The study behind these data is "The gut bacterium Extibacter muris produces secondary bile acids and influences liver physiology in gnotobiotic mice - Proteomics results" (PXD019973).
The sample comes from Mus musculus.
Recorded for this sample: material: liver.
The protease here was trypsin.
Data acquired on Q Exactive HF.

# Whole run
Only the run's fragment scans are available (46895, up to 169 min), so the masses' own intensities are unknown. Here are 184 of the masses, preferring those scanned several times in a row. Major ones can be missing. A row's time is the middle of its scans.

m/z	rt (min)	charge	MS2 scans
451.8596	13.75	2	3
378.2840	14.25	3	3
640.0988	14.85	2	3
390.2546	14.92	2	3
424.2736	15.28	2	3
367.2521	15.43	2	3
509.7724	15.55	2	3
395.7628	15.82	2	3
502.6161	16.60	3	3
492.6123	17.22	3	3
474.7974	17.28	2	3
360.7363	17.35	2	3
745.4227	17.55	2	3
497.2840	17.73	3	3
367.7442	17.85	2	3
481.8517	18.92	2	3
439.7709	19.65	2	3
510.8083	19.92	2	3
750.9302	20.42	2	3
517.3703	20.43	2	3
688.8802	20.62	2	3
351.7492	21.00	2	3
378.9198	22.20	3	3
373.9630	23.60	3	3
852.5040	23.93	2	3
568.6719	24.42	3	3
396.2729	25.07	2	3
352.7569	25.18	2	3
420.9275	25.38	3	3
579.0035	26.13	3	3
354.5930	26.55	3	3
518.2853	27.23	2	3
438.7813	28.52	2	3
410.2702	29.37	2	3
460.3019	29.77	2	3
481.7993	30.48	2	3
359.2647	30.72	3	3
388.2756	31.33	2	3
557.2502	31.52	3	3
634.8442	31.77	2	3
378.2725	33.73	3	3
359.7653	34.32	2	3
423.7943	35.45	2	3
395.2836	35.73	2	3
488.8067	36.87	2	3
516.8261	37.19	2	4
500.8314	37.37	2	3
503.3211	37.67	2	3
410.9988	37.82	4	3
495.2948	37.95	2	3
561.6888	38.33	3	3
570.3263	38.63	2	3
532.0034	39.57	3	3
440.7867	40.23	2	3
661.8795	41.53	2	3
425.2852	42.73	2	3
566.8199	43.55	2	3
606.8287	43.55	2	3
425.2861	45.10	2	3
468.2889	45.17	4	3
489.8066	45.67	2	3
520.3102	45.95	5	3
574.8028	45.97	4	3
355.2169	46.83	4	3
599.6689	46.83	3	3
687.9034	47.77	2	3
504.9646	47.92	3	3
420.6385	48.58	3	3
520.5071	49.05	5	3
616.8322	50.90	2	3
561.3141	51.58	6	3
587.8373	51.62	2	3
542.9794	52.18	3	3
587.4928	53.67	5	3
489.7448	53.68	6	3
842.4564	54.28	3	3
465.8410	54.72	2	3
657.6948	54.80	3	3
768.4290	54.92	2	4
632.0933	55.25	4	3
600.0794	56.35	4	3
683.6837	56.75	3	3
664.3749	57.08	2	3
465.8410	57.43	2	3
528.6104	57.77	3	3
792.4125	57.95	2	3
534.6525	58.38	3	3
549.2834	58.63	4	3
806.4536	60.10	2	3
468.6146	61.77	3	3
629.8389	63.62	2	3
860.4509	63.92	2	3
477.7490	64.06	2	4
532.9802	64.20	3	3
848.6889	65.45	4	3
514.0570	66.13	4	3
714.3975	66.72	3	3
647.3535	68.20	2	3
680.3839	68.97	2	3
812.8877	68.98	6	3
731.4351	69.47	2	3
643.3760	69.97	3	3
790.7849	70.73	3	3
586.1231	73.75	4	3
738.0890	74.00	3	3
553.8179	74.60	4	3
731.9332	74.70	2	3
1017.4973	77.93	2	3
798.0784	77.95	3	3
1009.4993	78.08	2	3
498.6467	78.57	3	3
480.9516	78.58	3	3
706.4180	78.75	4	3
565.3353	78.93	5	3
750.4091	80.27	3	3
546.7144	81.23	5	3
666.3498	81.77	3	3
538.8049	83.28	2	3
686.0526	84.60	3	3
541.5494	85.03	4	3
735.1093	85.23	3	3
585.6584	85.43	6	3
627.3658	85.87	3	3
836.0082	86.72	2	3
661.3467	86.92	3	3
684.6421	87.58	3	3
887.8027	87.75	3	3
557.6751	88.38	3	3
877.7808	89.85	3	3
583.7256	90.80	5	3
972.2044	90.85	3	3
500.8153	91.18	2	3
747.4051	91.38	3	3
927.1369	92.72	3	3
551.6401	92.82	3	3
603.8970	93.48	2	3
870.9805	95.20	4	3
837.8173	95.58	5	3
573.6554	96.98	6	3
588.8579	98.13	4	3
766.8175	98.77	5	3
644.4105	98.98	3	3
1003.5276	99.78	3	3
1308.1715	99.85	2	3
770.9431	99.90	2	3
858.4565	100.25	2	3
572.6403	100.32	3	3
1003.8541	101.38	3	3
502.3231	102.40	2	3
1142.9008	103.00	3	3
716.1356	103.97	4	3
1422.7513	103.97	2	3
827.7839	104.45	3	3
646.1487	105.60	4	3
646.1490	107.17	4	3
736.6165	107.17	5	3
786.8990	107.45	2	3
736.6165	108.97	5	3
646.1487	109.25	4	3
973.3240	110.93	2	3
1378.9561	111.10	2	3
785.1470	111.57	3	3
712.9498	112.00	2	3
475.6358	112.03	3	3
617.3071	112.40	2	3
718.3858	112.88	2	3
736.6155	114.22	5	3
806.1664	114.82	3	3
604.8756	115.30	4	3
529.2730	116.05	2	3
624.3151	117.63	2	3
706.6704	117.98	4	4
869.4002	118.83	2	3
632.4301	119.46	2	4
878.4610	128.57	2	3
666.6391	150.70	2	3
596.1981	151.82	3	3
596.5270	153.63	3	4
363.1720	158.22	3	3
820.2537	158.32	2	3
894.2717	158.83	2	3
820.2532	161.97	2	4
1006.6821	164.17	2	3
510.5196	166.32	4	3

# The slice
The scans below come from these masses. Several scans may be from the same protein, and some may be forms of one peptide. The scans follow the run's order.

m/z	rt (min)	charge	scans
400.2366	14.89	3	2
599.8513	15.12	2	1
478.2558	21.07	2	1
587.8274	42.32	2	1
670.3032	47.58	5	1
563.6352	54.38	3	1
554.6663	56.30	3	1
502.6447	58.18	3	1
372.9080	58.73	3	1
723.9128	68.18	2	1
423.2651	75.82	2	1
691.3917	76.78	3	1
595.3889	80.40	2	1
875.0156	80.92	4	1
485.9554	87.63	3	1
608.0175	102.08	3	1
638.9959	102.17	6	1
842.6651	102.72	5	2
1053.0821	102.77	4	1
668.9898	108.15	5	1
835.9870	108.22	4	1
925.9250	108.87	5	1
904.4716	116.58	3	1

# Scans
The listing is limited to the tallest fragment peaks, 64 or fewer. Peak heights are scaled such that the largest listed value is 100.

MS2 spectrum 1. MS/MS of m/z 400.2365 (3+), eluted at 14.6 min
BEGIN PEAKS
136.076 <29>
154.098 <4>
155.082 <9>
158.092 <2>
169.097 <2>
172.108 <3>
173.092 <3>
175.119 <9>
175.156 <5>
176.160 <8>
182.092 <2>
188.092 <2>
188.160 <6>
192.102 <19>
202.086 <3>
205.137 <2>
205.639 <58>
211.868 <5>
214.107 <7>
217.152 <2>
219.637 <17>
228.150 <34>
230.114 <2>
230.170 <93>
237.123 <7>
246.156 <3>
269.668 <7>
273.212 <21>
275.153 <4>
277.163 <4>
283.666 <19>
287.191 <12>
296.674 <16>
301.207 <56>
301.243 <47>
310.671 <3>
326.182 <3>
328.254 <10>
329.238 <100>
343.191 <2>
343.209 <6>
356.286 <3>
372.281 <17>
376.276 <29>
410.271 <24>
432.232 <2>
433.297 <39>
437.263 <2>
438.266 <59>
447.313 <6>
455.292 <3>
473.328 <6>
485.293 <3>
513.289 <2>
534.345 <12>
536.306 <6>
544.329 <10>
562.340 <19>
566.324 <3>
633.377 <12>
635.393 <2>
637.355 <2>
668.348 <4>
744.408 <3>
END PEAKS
Best candidate: [TMT6plex]-AHQAEGK[TMT6plex] (secure, 99%)
Fragment annotation: y1 = 376.276, y2 = 433.297, y2++ = 217.152, y3 = 562.340, y4 = 633.377, b1 = 301.207, b2 = 438.266, b2++ = 219.637, b3 = 566.324, b3++ = 283.666, b4 = 637.355, y3-H2O = 544.329, y5-NH3 = 744.408, b3-NH3++ = 275.153, b4-NH3++ = 310.671, a1 = 273.212, a2 = 410.271, cleaved tag = 230.170

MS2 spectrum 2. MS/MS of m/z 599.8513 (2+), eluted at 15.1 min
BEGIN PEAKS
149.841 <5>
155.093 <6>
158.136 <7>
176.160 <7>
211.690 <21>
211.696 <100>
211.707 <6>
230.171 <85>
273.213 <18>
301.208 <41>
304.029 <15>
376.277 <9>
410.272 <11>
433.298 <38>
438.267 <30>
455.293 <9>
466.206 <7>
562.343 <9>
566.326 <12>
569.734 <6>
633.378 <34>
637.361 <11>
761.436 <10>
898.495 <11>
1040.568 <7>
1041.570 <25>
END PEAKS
Same neutral mass as scan 1, in a different charge state. The peaks in common include that scan's b1, b2, b3, b4, y1, y2, y3 and y4.
Best candidate: [TMT6plex]-AHQAEGK[TMT6plex] (secure, 99%)
Fragment annotation: y1 = 376.277, y2 = 433.298, y3 = 562.343, y4 = 633.378, y5 = 761.436, y6 = 898.495, b1 = 301.208, b2 = 438.267, b3 = 566.326, b4 = 637.361, a1 = 273.213, a2 = 410.272, internal HQAE = 466.206, cleaved tag = 230.171

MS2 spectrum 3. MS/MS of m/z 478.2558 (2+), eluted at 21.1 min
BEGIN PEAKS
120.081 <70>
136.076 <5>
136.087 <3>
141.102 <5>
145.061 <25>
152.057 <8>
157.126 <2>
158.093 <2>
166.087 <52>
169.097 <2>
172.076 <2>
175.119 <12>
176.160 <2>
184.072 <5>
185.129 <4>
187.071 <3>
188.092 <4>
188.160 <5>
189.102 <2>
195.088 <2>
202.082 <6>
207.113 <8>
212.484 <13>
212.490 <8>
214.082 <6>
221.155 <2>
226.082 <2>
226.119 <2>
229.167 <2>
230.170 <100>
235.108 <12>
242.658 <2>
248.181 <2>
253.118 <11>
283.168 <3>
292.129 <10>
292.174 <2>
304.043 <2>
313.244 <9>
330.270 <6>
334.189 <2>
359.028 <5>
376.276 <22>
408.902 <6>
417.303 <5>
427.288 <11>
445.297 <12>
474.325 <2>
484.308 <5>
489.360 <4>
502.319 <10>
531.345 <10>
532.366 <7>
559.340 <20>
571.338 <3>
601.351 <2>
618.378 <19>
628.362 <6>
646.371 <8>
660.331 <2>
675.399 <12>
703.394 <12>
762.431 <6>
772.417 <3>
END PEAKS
Best candidate: unassigned

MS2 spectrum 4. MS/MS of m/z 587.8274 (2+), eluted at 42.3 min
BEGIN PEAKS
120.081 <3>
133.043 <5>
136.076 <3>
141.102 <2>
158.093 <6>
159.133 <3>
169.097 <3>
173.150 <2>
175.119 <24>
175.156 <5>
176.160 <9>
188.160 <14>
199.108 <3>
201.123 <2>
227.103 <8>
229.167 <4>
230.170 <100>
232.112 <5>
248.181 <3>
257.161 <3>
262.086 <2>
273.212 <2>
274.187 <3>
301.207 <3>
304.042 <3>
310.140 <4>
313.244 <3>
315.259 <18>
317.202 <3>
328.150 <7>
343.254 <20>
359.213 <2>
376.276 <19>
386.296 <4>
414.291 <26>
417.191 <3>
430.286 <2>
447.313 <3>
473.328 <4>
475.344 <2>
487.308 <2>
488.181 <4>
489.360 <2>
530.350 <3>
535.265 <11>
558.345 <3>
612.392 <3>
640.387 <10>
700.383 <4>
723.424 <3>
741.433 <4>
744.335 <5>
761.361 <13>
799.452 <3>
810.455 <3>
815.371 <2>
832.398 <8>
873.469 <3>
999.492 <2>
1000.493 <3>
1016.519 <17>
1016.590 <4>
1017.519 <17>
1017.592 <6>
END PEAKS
Best candidate: [TMT6plex]-LAPETC[Carbamidomethyl]VR (secure, 99%)
Fragment annotation: y1 = 175.119, y2 = 274.187, y4 = 535.265, y6 = 761.361, y7 = 832.398, b1 = 343.254, b2 = 414.291, b4 = 640.387, b5 = 741.433, y1-NH3 = 158.093, y2-NH3 = 257.161, y3-NH3 = 417.191, y6-NH3 = 744.335, y7-NH3 = 815.371, b5-H2O = 723.424, a1 = 315.259, a2 = 386.296, a4 = 612.392, internal PET-H2O = 310.140, internal PET = 328.150, internal PETC[Carbamidomethyl] = 488.181, imm. C(cam) = 133.043, cleaved tag = 230.170

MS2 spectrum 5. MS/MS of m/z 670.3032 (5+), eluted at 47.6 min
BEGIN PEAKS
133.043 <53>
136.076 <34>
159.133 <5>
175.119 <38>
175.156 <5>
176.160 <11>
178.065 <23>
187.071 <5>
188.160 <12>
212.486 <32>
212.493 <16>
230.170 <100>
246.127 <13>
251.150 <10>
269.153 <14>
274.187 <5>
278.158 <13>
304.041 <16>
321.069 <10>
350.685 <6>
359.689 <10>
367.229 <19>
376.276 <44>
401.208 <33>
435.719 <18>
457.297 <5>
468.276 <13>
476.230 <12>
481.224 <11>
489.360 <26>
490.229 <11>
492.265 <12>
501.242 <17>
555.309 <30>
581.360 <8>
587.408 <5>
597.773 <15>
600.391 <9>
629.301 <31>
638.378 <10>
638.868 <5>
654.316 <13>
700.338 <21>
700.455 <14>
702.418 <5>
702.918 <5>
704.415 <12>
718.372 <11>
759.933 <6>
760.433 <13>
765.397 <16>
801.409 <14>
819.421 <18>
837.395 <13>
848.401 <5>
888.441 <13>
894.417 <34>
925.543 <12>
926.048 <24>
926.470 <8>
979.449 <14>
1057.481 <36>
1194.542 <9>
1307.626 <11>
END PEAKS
Best candidate: [TMT6plex]-HTSYTC[Carbamidomethyl]IC[Carbamidomethyl]C[Carbamidomethyl]SGENAAVLHYGHAGAPNDR (secure, 99%)
Fragment annotation: y1 = 175.119, y4 = 501.242, y6 = 629.301, y7 = 700.338, y8 = 837.395, y9 = 894.417, y10 = 1057.481, y11 = 1194.542, y11++ = 597.773, y12 = 1307.626, y12++ = 654.316, b1 = 367.229, b2 = 468.276, b3 = 555.309, b3++ = 278.158, b4 = 718.372, b4++ = 359.689, b5 = 819.421, b6 = 979.449, b6++ = 490.229, b3-H2O++ = 269.153, b4-H2O++ = 350.685, b5-H2O = 801.409, b5-H2O++ = 401.208, b6-H2O++ = 481.224, internal GE = 187.071, internal LH = 251.150, internal C[Carbamidomethyl]C[Carbamidomethyl] = 321.069, imm. C(cam) = 133.043, imm. Y = 136.076, cleaved tag = 230.170

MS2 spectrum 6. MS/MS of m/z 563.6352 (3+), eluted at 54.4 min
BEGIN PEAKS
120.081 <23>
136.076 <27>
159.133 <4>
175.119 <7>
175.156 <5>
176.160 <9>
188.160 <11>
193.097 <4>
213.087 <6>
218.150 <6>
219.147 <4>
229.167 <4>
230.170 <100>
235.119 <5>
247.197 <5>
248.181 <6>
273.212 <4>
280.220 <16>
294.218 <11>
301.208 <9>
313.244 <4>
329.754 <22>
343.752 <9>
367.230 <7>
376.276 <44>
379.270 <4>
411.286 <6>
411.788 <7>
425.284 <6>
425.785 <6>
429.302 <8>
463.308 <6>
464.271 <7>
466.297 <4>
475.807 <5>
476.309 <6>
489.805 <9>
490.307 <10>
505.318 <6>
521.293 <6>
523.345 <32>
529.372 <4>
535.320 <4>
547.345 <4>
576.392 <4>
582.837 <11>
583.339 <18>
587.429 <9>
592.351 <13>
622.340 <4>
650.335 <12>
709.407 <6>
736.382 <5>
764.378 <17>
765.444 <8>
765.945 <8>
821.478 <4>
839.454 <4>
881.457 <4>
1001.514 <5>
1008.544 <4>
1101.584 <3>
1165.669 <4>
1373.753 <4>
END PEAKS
Best candidate: [TMT6plex]-AYGENIGYSEK[TMT6plex] (secure, 99%)
Fragment annotation: y1 = 376.276, y2 = 505.318, y3 = 592.351, b1 = 301.208, b2 = 464.271, b3 = 521.293, b4 = 650.335, b5 = 764.378, a1 = 273.212, a4 = 622.340, a5 = 736.382, imm. Y = 136.076, cleaved tag = 230.170

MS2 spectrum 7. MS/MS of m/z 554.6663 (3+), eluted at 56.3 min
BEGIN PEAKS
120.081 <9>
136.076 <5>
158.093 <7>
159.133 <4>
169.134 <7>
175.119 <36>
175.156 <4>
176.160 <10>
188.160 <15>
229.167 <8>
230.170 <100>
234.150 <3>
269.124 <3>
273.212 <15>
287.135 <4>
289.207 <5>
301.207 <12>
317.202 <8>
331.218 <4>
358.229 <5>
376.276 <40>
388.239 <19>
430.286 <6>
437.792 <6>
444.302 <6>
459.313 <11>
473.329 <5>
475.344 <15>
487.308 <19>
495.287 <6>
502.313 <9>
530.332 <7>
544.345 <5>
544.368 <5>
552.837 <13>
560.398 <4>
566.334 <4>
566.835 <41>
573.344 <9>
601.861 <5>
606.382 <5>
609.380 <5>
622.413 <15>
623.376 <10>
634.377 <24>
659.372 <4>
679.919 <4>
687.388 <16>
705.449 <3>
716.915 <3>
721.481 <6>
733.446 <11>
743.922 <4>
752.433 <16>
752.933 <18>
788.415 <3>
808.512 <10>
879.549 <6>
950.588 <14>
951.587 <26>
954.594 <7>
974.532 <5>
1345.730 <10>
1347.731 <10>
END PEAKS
Best candidate: [TMT6plex]-SISK[TMT6plex]EEILER (secure, 99%)
Fragment annotation: y1 = 175.119, y4 = 530.332, y5 = 659.372, y6 = 788.415, y7++ = 573.344, b1 = 317.202, b2 = 430.286, b4++ = 437.792, b5++ = 502.313, b6++ = 566.835, b7++ = 623.376, b8++ = 679.919, y1-NH3 = 158.093, y2-NH3 = 287.135, a1 = 289.207, cleaved tag = 230.170

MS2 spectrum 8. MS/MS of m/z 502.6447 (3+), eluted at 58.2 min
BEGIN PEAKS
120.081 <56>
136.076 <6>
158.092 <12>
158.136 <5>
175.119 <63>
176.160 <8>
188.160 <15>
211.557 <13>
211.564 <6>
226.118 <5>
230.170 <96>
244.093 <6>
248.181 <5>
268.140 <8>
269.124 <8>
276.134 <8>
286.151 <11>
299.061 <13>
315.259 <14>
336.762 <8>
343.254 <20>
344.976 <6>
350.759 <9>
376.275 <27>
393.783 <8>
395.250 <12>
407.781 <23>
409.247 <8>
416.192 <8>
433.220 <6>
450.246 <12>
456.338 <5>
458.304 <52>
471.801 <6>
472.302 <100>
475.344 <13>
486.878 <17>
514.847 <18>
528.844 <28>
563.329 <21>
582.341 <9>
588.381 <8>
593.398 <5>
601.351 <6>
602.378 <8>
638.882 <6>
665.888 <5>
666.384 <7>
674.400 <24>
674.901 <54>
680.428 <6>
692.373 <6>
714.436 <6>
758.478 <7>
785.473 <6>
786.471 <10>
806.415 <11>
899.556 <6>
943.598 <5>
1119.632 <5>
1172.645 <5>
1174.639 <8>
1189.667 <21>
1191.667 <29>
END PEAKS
Best candidate: [TMT6plex]-LK[TMT6plex]NELFQR (secure, 99%)
Fragment annotation: y1 = 175.119, y3 = 450.246, y4 = 563.329, y5 = 692.373, y6 = 806.415, y7++ = 582.341, b1 = 343.254, b2++ = 350.759, b3++ = 407.781, b4 = 943.598, b4++ = 472.302, b5++ = 528.844, b6++ = 602.378, y1-NH3 = 158.092, y2-NH3 = 286.151, y3-NH3 = 433.220, a1 = 315.259, internal NE = 244.093, internal FQ = 276.134, internal K[TMT6plex]NE = 601.351, internal K[TMT6plex]NEL = 714.436, imm. F = 120.081, cleaved tag = 230.170

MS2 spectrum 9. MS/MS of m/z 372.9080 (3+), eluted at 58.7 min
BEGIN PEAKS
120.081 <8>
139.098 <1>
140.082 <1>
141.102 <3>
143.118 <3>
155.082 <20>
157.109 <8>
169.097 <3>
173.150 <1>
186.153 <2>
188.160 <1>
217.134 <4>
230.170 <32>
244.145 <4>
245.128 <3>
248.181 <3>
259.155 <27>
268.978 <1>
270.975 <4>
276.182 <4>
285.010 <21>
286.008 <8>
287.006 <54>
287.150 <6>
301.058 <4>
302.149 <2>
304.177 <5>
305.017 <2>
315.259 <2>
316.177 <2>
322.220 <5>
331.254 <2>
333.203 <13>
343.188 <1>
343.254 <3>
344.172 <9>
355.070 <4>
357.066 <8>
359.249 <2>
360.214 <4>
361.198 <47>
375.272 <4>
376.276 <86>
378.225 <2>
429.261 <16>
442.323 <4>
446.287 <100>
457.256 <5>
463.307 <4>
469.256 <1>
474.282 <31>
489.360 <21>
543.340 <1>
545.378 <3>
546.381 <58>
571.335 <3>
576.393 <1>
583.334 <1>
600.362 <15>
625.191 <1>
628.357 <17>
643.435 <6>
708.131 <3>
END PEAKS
Best candidate: RFGIPGLK[TMT6plex] (secure, 99%)
Fragment annotation: y1 = 376.276, y2 = 489.360, y3 = 546.381, y4 = 643.435, y4++ = 322.220, b2 = 304.177, b3 = 361.198, b4 = 474.282, b5 = 571.335, b6 = 628.357, y1-NH3 = 359.249, b2-NH3 = 287.150, b3-H2O = 343.188, b3-NH3 = 344.172, b4-NH3 = 457.256, a2 = 276.182, a3 = 333.203, a4 = 446.287, a5 = 543.340, a6 = 600.362, internal PG = 155.082, imm. F = 120.081, cleaved tag = 230.170

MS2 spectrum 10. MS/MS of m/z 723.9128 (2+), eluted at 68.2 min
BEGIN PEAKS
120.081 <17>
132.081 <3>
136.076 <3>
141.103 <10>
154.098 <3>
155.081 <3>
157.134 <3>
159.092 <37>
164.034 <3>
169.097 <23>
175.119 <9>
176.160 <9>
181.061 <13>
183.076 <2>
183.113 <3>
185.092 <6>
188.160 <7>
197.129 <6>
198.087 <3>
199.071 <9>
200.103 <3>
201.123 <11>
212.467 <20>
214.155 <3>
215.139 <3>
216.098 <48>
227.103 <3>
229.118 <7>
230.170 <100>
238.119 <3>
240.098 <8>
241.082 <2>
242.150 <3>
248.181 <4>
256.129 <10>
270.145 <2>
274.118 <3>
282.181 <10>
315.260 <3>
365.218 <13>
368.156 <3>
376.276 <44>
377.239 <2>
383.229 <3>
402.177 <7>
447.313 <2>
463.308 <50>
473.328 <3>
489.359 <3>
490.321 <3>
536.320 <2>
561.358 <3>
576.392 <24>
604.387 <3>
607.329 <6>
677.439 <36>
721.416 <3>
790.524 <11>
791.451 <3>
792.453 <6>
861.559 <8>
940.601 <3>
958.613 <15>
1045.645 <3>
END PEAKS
Best candidate: not identified

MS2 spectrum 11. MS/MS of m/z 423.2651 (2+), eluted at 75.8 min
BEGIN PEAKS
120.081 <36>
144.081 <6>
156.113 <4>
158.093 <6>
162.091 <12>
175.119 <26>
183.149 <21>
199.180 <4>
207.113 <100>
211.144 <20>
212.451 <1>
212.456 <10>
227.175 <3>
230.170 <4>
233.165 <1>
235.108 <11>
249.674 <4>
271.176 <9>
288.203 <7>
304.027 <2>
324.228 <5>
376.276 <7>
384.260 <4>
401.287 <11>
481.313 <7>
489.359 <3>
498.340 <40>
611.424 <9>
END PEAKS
Best candidate: no reliable match

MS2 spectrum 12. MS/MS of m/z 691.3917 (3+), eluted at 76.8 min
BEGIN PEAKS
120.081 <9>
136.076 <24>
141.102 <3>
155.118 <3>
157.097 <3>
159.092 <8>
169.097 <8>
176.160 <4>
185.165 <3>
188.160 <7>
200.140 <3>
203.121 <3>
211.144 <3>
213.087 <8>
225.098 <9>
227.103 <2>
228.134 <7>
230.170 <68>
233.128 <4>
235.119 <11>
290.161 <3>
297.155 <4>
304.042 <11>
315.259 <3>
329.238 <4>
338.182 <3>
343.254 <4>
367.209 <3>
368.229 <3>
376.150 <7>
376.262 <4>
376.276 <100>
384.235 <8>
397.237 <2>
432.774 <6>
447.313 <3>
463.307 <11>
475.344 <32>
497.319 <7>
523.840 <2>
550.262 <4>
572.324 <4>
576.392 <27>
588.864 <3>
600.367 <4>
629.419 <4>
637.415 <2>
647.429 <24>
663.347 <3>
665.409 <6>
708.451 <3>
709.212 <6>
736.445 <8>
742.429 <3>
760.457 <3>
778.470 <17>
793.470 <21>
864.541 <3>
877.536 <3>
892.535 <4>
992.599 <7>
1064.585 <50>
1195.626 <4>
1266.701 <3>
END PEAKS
Best candidate: LNRLPAAGVGDMVMATVK[TMT6plex] (secure, 99%)
Fragment annotation: y1 = 376.276, y2 = 475.344, y3 = 576.392, y4 = 647.429, y5 = 778.470, y6 = 877.536, b2 = 228.134, b3 = 384.235, b4 = 497.319, b6 = 665.409, b7 = 736.445, b8 = 793.470, b8++ = 397.237, b9 = 892.535, b11 = 1064.585, b12 = 1195.626, y4-H2O = 629.419, y5-H2O = 760.457, b3-NH3 = 367.209, a2 = 200.140, a6 = 637.415, a7 = 708.451, a9 = 864.541, internal PA-CO = 141.102, internal GV = 157.097, internal PA = 169.097, internal LP = 211.144, internal PAAG = 297.155, cleaved tag = 230.170

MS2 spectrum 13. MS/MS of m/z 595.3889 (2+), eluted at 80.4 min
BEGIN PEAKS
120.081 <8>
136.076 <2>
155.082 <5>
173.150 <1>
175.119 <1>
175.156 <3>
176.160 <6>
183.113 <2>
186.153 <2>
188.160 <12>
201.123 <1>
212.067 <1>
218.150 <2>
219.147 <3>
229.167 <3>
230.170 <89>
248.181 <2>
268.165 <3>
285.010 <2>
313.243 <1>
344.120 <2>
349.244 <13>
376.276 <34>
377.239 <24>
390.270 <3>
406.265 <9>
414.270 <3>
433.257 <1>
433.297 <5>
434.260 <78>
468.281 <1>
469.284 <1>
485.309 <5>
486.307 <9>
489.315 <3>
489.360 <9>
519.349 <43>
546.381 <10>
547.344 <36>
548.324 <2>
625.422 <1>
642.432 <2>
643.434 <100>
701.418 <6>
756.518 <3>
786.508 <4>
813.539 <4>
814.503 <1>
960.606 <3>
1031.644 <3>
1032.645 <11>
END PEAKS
Compared with scan 9, this peptide measures about 73.06 Da heavier. The peaks in common include scan 9's y1, y2, y3 and y4. Moved by the same mass: scan 9's b2 to 377.239 (b1 here), b3 to 434.260 (b2 here), b4 to 547.344 (b3 here), b6 to 701.418 (b5 here).
Best candidate: [TMT6plex]-FGIPGLK[TMT6plex] (secure, 99%)
Fragment annotation: y1 = 376.276, y2 = 489.360, y3 = 546.381, y4 = 643.434, y5 = 756.518, y6 = 813.539, b1 = 377.239, b2 = 434.260, b3 = 547.344, b5 = 701.418, b6 = 814.503, y4-H2O = 625.422, a1 = 349.244, a2 = 406.265, a3 = 519.349, a6 = 786.508, internal PG = 155.082, internal GIP = 268.165, imm. F = 120.081, cleaved tag = 230.170

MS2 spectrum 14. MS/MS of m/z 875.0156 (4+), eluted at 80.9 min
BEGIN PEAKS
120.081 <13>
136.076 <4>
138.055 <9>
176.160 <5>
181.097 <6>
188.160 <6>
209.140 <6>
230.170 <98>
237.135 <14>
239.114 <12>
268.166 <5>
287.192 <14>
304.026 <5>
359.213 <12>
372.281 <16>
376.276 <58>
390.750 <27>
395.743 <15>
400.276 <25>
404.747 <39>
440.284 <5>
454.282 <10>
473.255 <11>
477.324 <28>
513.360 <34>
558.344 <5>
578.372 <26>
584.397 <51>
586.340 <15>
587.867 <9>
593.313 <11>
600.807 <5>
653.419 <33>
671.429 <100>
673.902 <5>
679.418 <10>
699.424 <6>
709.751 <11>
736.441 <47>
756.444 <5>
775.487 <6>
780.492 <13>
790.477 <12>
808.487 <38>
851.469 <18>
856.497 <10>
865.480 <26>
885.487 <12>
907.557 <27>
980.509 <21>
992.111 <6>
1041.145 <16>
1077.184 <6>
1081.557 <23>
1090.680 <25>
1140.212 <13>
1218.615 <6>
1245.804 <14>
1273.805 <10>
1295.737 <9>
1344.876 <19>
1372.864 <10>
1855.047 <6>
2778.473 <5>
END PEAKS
Best candidate: [TMT6plex]-GILASHVPTLQVLRPGLVVVHTEDGTTTK[TMT6plex] (secure, 99%)
Fragment annotation: y1 = 376.276, y2 = 477.324, y3 = 578.372, y4 = 679.418, y5 = 736.441, y6 = 851.469, y7 = 980.509, y8 = 1081.557, y9 = 1218.615, y22++ = 1295.737, b1 = 287.192, b2 = 400.276, b3 = 513.360, b4 = 584.397, b5 = 671.429, b6 = 808.487, b6++ = 404.747, b7 = 907.557, b7++ = 454.282, b11++ = 673.902, b18++ = 1041.145, b19++ = 1090.680, b20++ = 1140.212, y9-H2O++ = 600.807, b5-H2O = 653.419, b6-H2O = 790.477, b6-H2O++ = 395.743, a2 = 372.281, a6 = 780.492, internal HV-CO = 209.140, internal HV = 237.135, internal HT = 239.114, internal PGL = 268.166, cleaved tag = 230.170

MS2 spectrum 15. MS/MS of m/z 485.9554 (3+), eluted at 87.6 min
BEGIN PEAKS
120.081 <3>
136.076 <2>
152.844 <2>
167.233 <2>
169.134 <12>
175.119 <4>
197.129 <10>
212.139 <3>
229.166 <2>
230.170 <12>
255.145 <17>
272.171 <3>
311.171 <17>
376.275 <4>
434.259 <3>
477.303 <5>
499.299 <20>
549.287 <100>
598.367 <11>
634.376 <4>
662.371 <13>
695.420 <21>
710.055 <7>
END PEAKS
Best candidate: [TMT6plex]-FGDIVPVNLPR (secure, 99%)
Fragment annotation: y1 = 175.119, y2 = 272.171, y4 = 499.299, y5 = 598.367, y6 = 695.420, b2 = 434.259, b3 = 549.287, b4 = 662.371, y2-NH3 = 255.145, a4 = 634.376, internal VP-CO = 169.134, internal VP = 197.129, internal PVN = 311.171, imm. F = 120.081, cleaved tag = 230.170

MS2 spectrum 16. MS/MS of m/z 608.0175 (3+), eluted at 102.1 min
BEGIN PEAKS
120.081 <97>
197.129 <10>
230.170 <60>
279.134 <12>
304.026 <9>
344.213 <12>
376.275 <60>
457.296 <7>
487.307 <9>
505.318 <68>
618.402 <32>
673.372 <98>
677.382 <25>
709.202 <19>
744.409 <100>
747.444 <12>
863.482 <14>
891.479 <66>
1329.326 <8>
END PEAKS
Best candidate: [TMT6plex]-NLTDAFLAEIEK[TMT6plex] (secure, 99%)
Fragment annotation: y1 = 376.275, y2 = 505.318, y3 = 618.402, y4 = 747.444, b1 = 344.213, b2 = 457.296, b4 = 673.372, b5 = 744.409, b6 = 891.479, y2-H2O = 487.307, a6 = 863.482, imm. F = 120.081, cleaved tag = 230.170

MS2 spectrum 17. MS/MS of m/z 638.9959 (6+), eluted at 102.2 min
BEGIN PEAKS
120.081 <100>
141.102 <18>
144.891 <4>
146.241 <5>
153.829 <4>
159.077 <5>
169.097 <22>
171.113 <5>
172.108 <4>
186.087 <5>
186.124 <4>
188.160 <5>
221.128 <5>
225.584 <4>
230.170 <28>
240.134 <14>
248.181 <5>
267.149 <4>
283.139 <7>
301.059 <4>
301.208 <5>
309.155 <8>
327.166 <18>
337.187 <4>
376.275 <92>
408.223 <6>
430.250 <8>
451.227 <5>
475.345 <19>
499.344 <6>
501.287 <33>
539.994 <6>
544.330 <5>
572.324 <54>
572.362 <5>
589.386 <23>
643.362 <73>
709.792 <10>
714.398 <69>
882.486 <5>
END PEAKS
Best candidate: [TMT6plex]-AEAAAAPAPAAGP[Oxidation]GQMSFTFASPTQVFFDSANVK[TMT6plex] (uncertain, 60%); or [TMT6plex]-AEAAAAPAPAAGPGQM[Oxidation]SFTFASPTQVFFDSANVK[TMT6plex] (outside chance, 20%)
These differ only in where the modification sits.
Fragment annotation (top candidate): y1 = 376.275, y2 = 475.345, y3 = 589.386, b1 = 301.208, b2 = 430.250, b3 = 501.287, b4 = 572.324, b5 = 643.362, b6 = 714.398, b8 = 882.486, y3-NH3 = 572.362, a4 = 544.330, internal AP-CO = 141.102, internal AS = 159.077, internal AP = 169.097, internal GQ = 186.087, internal AAP = 240.134, internal PTQ-H2O = 309.155, internal PTQ = 327.166, internal APAP = 337.187, internal PAPAA = 408.223, imm. F = 120.081, cleaved tag = 230.170

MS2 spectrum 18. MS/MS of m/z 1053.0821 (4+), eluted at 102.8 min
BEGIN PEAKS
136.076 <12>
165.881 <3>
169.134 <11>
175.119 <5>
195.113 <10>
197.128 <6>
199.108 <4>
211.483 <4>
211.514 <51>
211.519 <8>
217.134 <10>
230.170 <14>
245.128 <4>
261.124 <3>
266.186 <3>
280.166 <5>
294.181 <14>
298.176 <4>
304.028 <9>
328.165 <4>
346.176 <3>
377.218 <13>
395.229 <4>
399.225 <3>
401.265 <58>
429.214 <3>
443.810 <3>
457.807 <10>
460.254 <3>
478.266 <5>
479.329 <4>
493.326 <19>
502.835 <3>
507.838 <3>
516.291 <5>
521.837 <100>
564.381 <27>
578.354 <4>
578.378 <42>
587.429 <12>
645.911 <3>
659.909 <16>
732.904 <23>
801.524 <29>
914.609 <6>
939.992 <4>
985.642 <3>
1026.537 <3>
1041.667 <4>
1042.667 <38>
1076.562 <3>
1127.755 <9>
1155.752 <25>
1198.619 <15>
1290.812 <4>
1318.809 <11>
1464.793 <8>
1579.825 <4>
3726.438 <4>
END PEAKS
Best candidate: [TMT6plex]-K[TMT6plex]VDIAGIYPPVTTPFTATAEVDYGK[TMT6plex]LEENLNR (probable, 90%)
Fragment annotation: y1 = 175.119, y4 = 516.291, y10 = 1464.793, y10++ = 732.904, y11 = 1579.825, y14++ = 939.992, y17++ = 1076.562, y19++ = 1198.619, b1 = 587.429, b3 = 801.524, b3++ = 401.265, b4 = 914.609, b4++ = 457.807, b5 = 985.642, b5++ = 493.326, b6 = 1042.667, b6++ = 521.837, b7 = 1155.752, b7++ = 578.378, b8 = 1318.809, b8++ = 659.909, a7 = 1127.755, a8 = 1290.812, internal PV-CO = 169.134, internal PP = 195.113, internal PV = 197.128, internal TP = 199.108, internal PF-CO = 217.134, internal PF = 245.128, internal YP = 261.124, internal PVT-H2O = 280.166, internal PPV = 294.181, internal PVT = 298.176, internal TPF-H2O = 328.165, internal TPF = 346.176, internal PPVT = 395.229, internal VDIA = 399.225, internal YGK[TMT6plex] = 578.354, imm. Y = 136.076, cleaved tag = 230.170

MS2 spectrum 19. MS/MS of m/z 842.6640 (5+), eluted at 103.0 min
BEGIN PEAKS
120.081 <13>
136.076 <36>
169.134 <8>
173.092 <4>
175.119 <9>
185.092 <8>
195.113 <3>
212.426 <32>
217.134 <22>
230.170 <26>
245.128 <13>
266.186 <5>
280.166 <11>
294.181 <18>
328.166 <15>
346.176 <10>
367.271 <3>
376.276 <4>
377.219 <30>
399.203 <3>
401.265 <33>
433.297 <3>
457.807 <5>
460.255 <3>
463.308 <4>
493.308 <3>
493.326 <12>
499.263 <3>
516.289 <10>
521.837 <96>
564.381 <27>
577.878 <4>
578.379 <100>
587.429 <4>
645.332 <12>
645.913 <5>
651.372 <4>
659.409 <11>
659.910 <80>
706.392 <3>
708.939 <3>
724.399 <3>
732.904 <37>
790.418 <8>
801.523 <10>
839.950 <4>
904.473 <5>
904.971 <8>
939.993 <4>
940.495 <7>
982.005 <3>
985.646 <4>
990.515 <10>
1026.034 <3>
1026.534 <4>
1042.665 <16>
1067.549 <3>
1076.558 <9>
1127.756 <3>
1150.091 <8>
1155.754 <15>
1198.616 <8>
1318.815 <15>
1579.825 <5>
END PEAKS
Same neutral mass as scan 18, in a different charge state and at about the same time. The peaks in common include that scan's b8++, y1, y4, y10++, y11, y14++, y17++ and y19++.
Best candidate: [TMT6plex]-K[TMT6plex]VDIAGIYPPVTTPFTATAEVDYGK[TMT6plex]LEENLNR (secure, 99%)
Fragment annotation: y1 = 175.119, y4 = 516.289, y5 = 645.332, y9++ = 651.372, y10++ = 732.904, y11 = 1579.825, y11++ = 790.418, y12++ = 839.950, y13++ = 904.473, y14++ = 939.993, y15++ = 990.515, y16++ = 1026.034, y17++ = 1076.558, y18++ = 1150.091, y19++ = 1198.616, b1 = 587.429, b3 = 801.523, b3++ = 401.265, b4++ = 457.807, b5 = 985.646, b5++ = 493.326, b6 = 1042.665, b6++ = 521.837, b7 = 1155.754, b7++ = 578.379, b8 = 1318.815, b8++ = 659.910, y4-NH3 = 499.263, y15-NH3++ = 982.005, y17-H2O++ = 1067.549, a7 = 1127.756, internal TA = 173.092, internal PP = 195.113, internal PF-CO = 217.134, internal PF = 245.128, internal PPV = 294.181, internal TPF-H2O = 328.166, internal TPF = 346.176, imm. F = 120.081, imm. Y = 136.076, cleaved tag = 230.170, y13++ 13C = 904.971, y14++ 13C = 940.495, y16++ 13C = 1026.534

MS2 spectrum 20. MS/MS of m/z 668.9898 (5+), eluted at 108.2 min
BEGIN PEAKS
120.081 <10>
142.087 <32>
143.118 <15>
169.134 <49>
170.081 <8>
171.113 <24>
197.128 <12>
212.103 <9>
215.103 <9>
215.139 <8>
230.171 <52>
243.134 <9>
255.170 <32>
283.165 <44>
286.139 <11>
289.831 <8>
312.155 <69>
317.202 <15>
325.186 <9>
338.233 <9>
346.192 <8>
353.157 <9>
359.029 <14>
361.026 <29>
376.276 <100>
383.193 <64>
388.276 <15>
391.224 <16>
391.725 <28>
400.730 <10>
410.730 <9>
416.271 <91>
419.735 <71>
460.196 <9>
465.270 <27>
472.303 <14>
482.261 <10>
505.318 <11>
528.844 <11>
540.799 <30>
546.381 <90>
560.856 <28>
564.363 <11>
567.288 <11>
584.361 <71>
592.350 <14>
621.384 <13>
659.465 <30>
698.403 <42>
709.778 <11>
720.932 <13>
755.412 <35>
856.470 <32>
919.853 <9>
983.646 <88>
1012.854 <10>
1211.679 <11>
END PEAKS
Best candidate: [TMT6plex]-SVPANTGLELPVDAVVTLSQHPNIIGLK[TMT6plex] (probable, 90%)
Fragment annotation: y1 = 376.276, y3 = 546.381, y4 = 659.465, y7 = 983.646, y8++ = 560.856, y24+++ = 919.853, b1 = 317.202, b2 = 416.271, b4 = 584.361, b5 = 698.403, b7 = 856.470, b10 = 1211.679, a2 = 388.276, internal GL-CO = 143.118, internal VP-CO = 169.134, internal GL = 171.113, internal VP = 197.128, internal PN = 212.103, internal VD = 215.103, internal TL = 215.139, internal LE = 243.134, internal VDA = 286.139, internal PVD = 312.155, internal PNI = 325.186, internal SQH = 353.157, internal PVDA = 383.193, internal PVDAV = 482.261, cleaved tag = 230.171

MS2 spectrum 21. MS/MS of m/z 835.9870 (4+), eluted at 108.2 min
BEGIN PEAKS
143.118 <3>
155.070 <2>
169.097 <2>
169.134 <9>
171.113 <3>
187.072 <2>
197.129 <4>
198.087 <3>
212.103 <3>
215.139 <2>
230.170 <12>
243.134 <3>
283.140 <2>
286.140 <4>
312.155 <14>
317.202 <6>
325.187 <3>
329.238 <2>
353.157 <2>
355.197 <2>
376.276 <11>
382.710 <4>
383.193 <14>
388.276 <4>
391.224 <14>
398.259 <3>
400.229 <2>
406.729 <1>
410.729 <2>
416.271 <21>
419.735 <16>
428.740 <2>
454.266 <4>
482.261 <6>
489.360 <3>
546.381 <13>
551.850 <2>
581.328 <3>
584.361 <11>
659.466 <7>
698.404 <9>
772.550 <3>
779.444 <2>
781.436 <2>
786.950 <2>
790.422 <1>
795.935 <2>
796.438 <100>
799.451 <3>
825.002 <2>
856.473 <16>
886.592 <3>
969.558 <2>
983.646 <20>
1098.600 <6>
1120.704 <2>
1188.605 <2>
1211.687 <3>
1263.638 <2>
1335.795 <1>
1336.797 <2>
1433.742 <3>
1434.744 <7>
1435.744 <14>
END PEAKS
The same neutral mass as scan 20, in a different charge state and at about the same time. The peaks in common include that scan's b4, b5, b7, b10, y1, y3, y4 and y7.
Best candidate: [TMT6plex]-SVPANTGLELPVDAVVTLSQHPNIIGLK[TMT6plex] (secure, 99%)
Fragment annotation: y1 = 376.276, y2 = 489.360, y3 = 546.381, y4 = 659.466, y5 = 772.550, y6 = 886.592, y7 = 983.646, y8 = 1120.704, y10 = 1335.795, y13++ = 825.002, b1 = 317.202, b2 = 416.271, b4 = 584.361, b5 = 698.404, b6 = 799.451, b7 = 856.473, b8 = 969.558, b9 = 1098.600, b10 = 1211.687, b2-H2O = 398.259, b6-H2O = 781.436, a2 = 388.276, internal PAN = 283.140, internal VDA = 286.140, internal PVD = 312.155, internal PNI = 325.187, internal SQH = 353.157, internal PVDA = 383.193, internal PVDAV = 482.261, internal PVDAVV = 581.328, cleaved tag = 230.170, y10 13C = 1336.797

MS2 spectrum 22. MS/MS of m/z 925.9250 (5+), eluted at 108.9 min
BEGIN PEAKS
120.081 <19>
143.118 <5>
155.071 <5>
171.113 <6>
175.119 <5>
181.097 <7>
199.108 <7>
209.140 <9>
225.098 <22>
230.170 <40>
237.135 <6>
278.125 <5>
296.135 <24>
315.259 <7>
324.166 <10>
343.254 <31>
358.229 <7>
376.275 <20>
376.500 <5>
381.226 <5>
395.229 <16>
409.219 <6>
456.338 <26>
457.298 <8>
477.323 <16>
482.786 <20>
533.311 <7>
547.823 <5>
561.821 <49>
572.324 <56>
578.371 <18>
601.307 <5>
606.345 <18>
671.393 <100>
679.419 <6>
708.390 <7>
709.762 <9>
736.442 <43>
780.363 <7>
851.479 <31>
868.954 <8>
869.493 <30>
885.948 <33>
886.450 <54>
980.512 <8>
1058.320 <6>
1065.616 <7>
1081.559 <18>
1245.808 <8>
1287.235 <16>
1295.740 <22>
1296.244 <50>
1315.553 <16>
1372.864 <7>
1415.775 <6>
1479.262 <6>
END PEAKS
Compared with scan 14, the neutral mass is about 1128.56 Da heavier. Recurring here: that scan's y1, y2, y3, y4, y5, y7, y8 and y22++. Moved by the same mass: scan 14's b1 to 1415.775 (b12 here).
Best candidate: [TMT6plex]-QVDVPTLTGAFGILASHVPTLQVLRPGLVVVHTEDGTTTK[TMT6plex] (probable, 90%)
Fragment annotation: y1 = 376.275, y2 = 477.323, y3 = 578.371, y4 = 679.419, y5 = 736.442, y7 = 980.512, y8 = 1081.559, y22++ = 1295.740, b1 = 358.229, b2 = 457.298, b3 = 572.324, b4 = 671.393, b6 = 869.493, b12 = 1415.775, y22-NH3++ = 1287.235, b8-H2O = 1065.616, internal GI-CO = 143.118, internal GI = 171.113, internal PT-H2O = 181.097, internal PT = 199.108, internal HV-CO = 209.140, internal SH = 225.098, internal HV = 237.135, internal ASH-H2O = 278.125, internal ASH = 296.135, internal SHV = 324.166, internal LASH = 409.219, imm. F = 120.081, cleaved tag = 230.170, y22++ 13C = 1296.244

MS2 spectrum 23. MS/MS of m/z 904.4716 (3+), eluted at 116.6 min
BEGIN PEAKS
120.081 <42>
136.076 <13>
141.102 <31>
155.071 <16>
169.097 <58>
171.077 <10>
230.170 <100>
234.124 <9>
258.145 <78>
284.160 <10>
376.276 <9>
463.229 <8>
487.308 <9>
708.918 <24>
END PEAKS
Best candidate: unidentified

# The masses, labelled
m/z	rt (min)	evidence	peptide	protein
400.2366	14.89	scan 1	[TMT6plex]-AHQAEGK[TMT6plex]	Prdx5
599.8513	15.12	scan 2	[TMT6plex]-AHQAEGK[TMT6plex]	Prdx5
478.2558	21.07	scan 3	unassigned	-
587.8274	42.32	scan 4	[TMT6plex]-LAPETC[Carbamidomethyl]VR	Ehhadh
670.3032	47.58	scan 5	[TMT6plex]-HTSYTC[Carbamidomethyl]IC[Carbamidomethyl]C[Carbamidomethyl]SGENAAVLHYGHAGAPNDR	Pepd
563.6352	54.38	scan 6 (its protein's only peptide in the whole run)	[TMT6plex]-AYGENIGYSEK[TMT6plex]	Atp1b1 (rests on one peptide)
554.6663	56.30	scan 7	[TMT6plex]-SISK[TMT6plex]EEILER	Ehhadh
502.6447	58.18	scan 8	[TMT6plex]-LK[TMT6plex]NELFQR	Hadh
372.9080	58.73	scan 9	RFGIPGLK[TMT6plex]	Hoga1
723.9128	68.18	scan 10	unassigned	-
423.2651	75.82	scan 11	unassigned	-
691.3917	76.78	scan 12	LNRLPAAGVGDMVMATVK[TMT6plex]	Rpl23
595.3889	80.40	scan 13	[TMT6plex]-FGIPGLK[TMT6plex]	Hoga1
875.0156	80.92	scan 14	[TMT6plex]-GILASHVPTLQVLRPGLVVVHTEDGTTTK[TMT6plex]	Atp5f1d
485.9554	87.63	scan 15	[TMT6plex]-FGDIVPVNLPR	Cyp2d9
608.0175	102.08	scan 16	[TMT6plex]-NLTDAFLAEIEK[TMT6plex]	Cyp2d9 (or a close relative)
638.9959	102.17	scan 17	[TMT6plex]-AEAAAAPAPAAGP[Oxidation]GQMSFTFASPTQVFFDSANVK[TMT6plex] (uncertain)	Atp5f1d, if the peptide is right
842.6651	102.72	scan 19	[TMT6plex]-K[TMT6plex]VDIAGIYPPVTTPFTATAEVDYGK[TMT6plex]LEENLNR	Hoga1
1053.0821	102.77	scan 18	[TMT6plex]-K[TMT6plex]VDIAGIYPPVTTPFTATAEVDYGK[TMT6plex]LEENLNR	Hoga1
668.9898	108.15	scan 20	[TMT6plex]-SVPANTGLELPVDAVVTLSQHPNIIGLK[TMT6plex]	Hoga1
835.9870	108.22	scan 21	[TMT6plex]-SVPANTGLELPVDAVVTLSQHPNIIGLK[TMT6plex]	Hoga1
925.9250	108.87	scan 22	[TMT6plex]-QVDVPTLTGAFGILASHVPTLQVLRPGLVVVHTEDGTTTK[TMT6plex]	Atp5f1d
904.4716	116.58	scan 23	unassigned	-

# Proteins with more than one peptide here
- Scans 4 and 7: 2 peptides of Peroxisomal bifunctional enzyme (Ehhadh, Q9DBM2). These scans cover residues 226-233 and 608-617 of its 718 residues.
- Scans 9, 13, 18, 19, 20 and 21: 4 peptides of 4-hydroxy-2-oxoglutarate aldolase, mitochondrial (Hoga1, Q9DCU9). These scans cover residues 26-57, 163-190 and 276-283 of its 321 residues.
- Scans 14 and 22: 2 peptides of ATP synthase F(1) complex subunit delta, mitochondrial (Atp5f1d, Q9D3D9). These scans cover residues 57-96 of its 168 residues. Scan 17 may belong here too.
- Scans 15 and 16: 2 peptides of Cytochrome P450 2D9 (Cyp2d9, P11714). These scans cover residues 273-284 and 369-379 of its 504 residues. 1 of the peptides could also come from a close relative.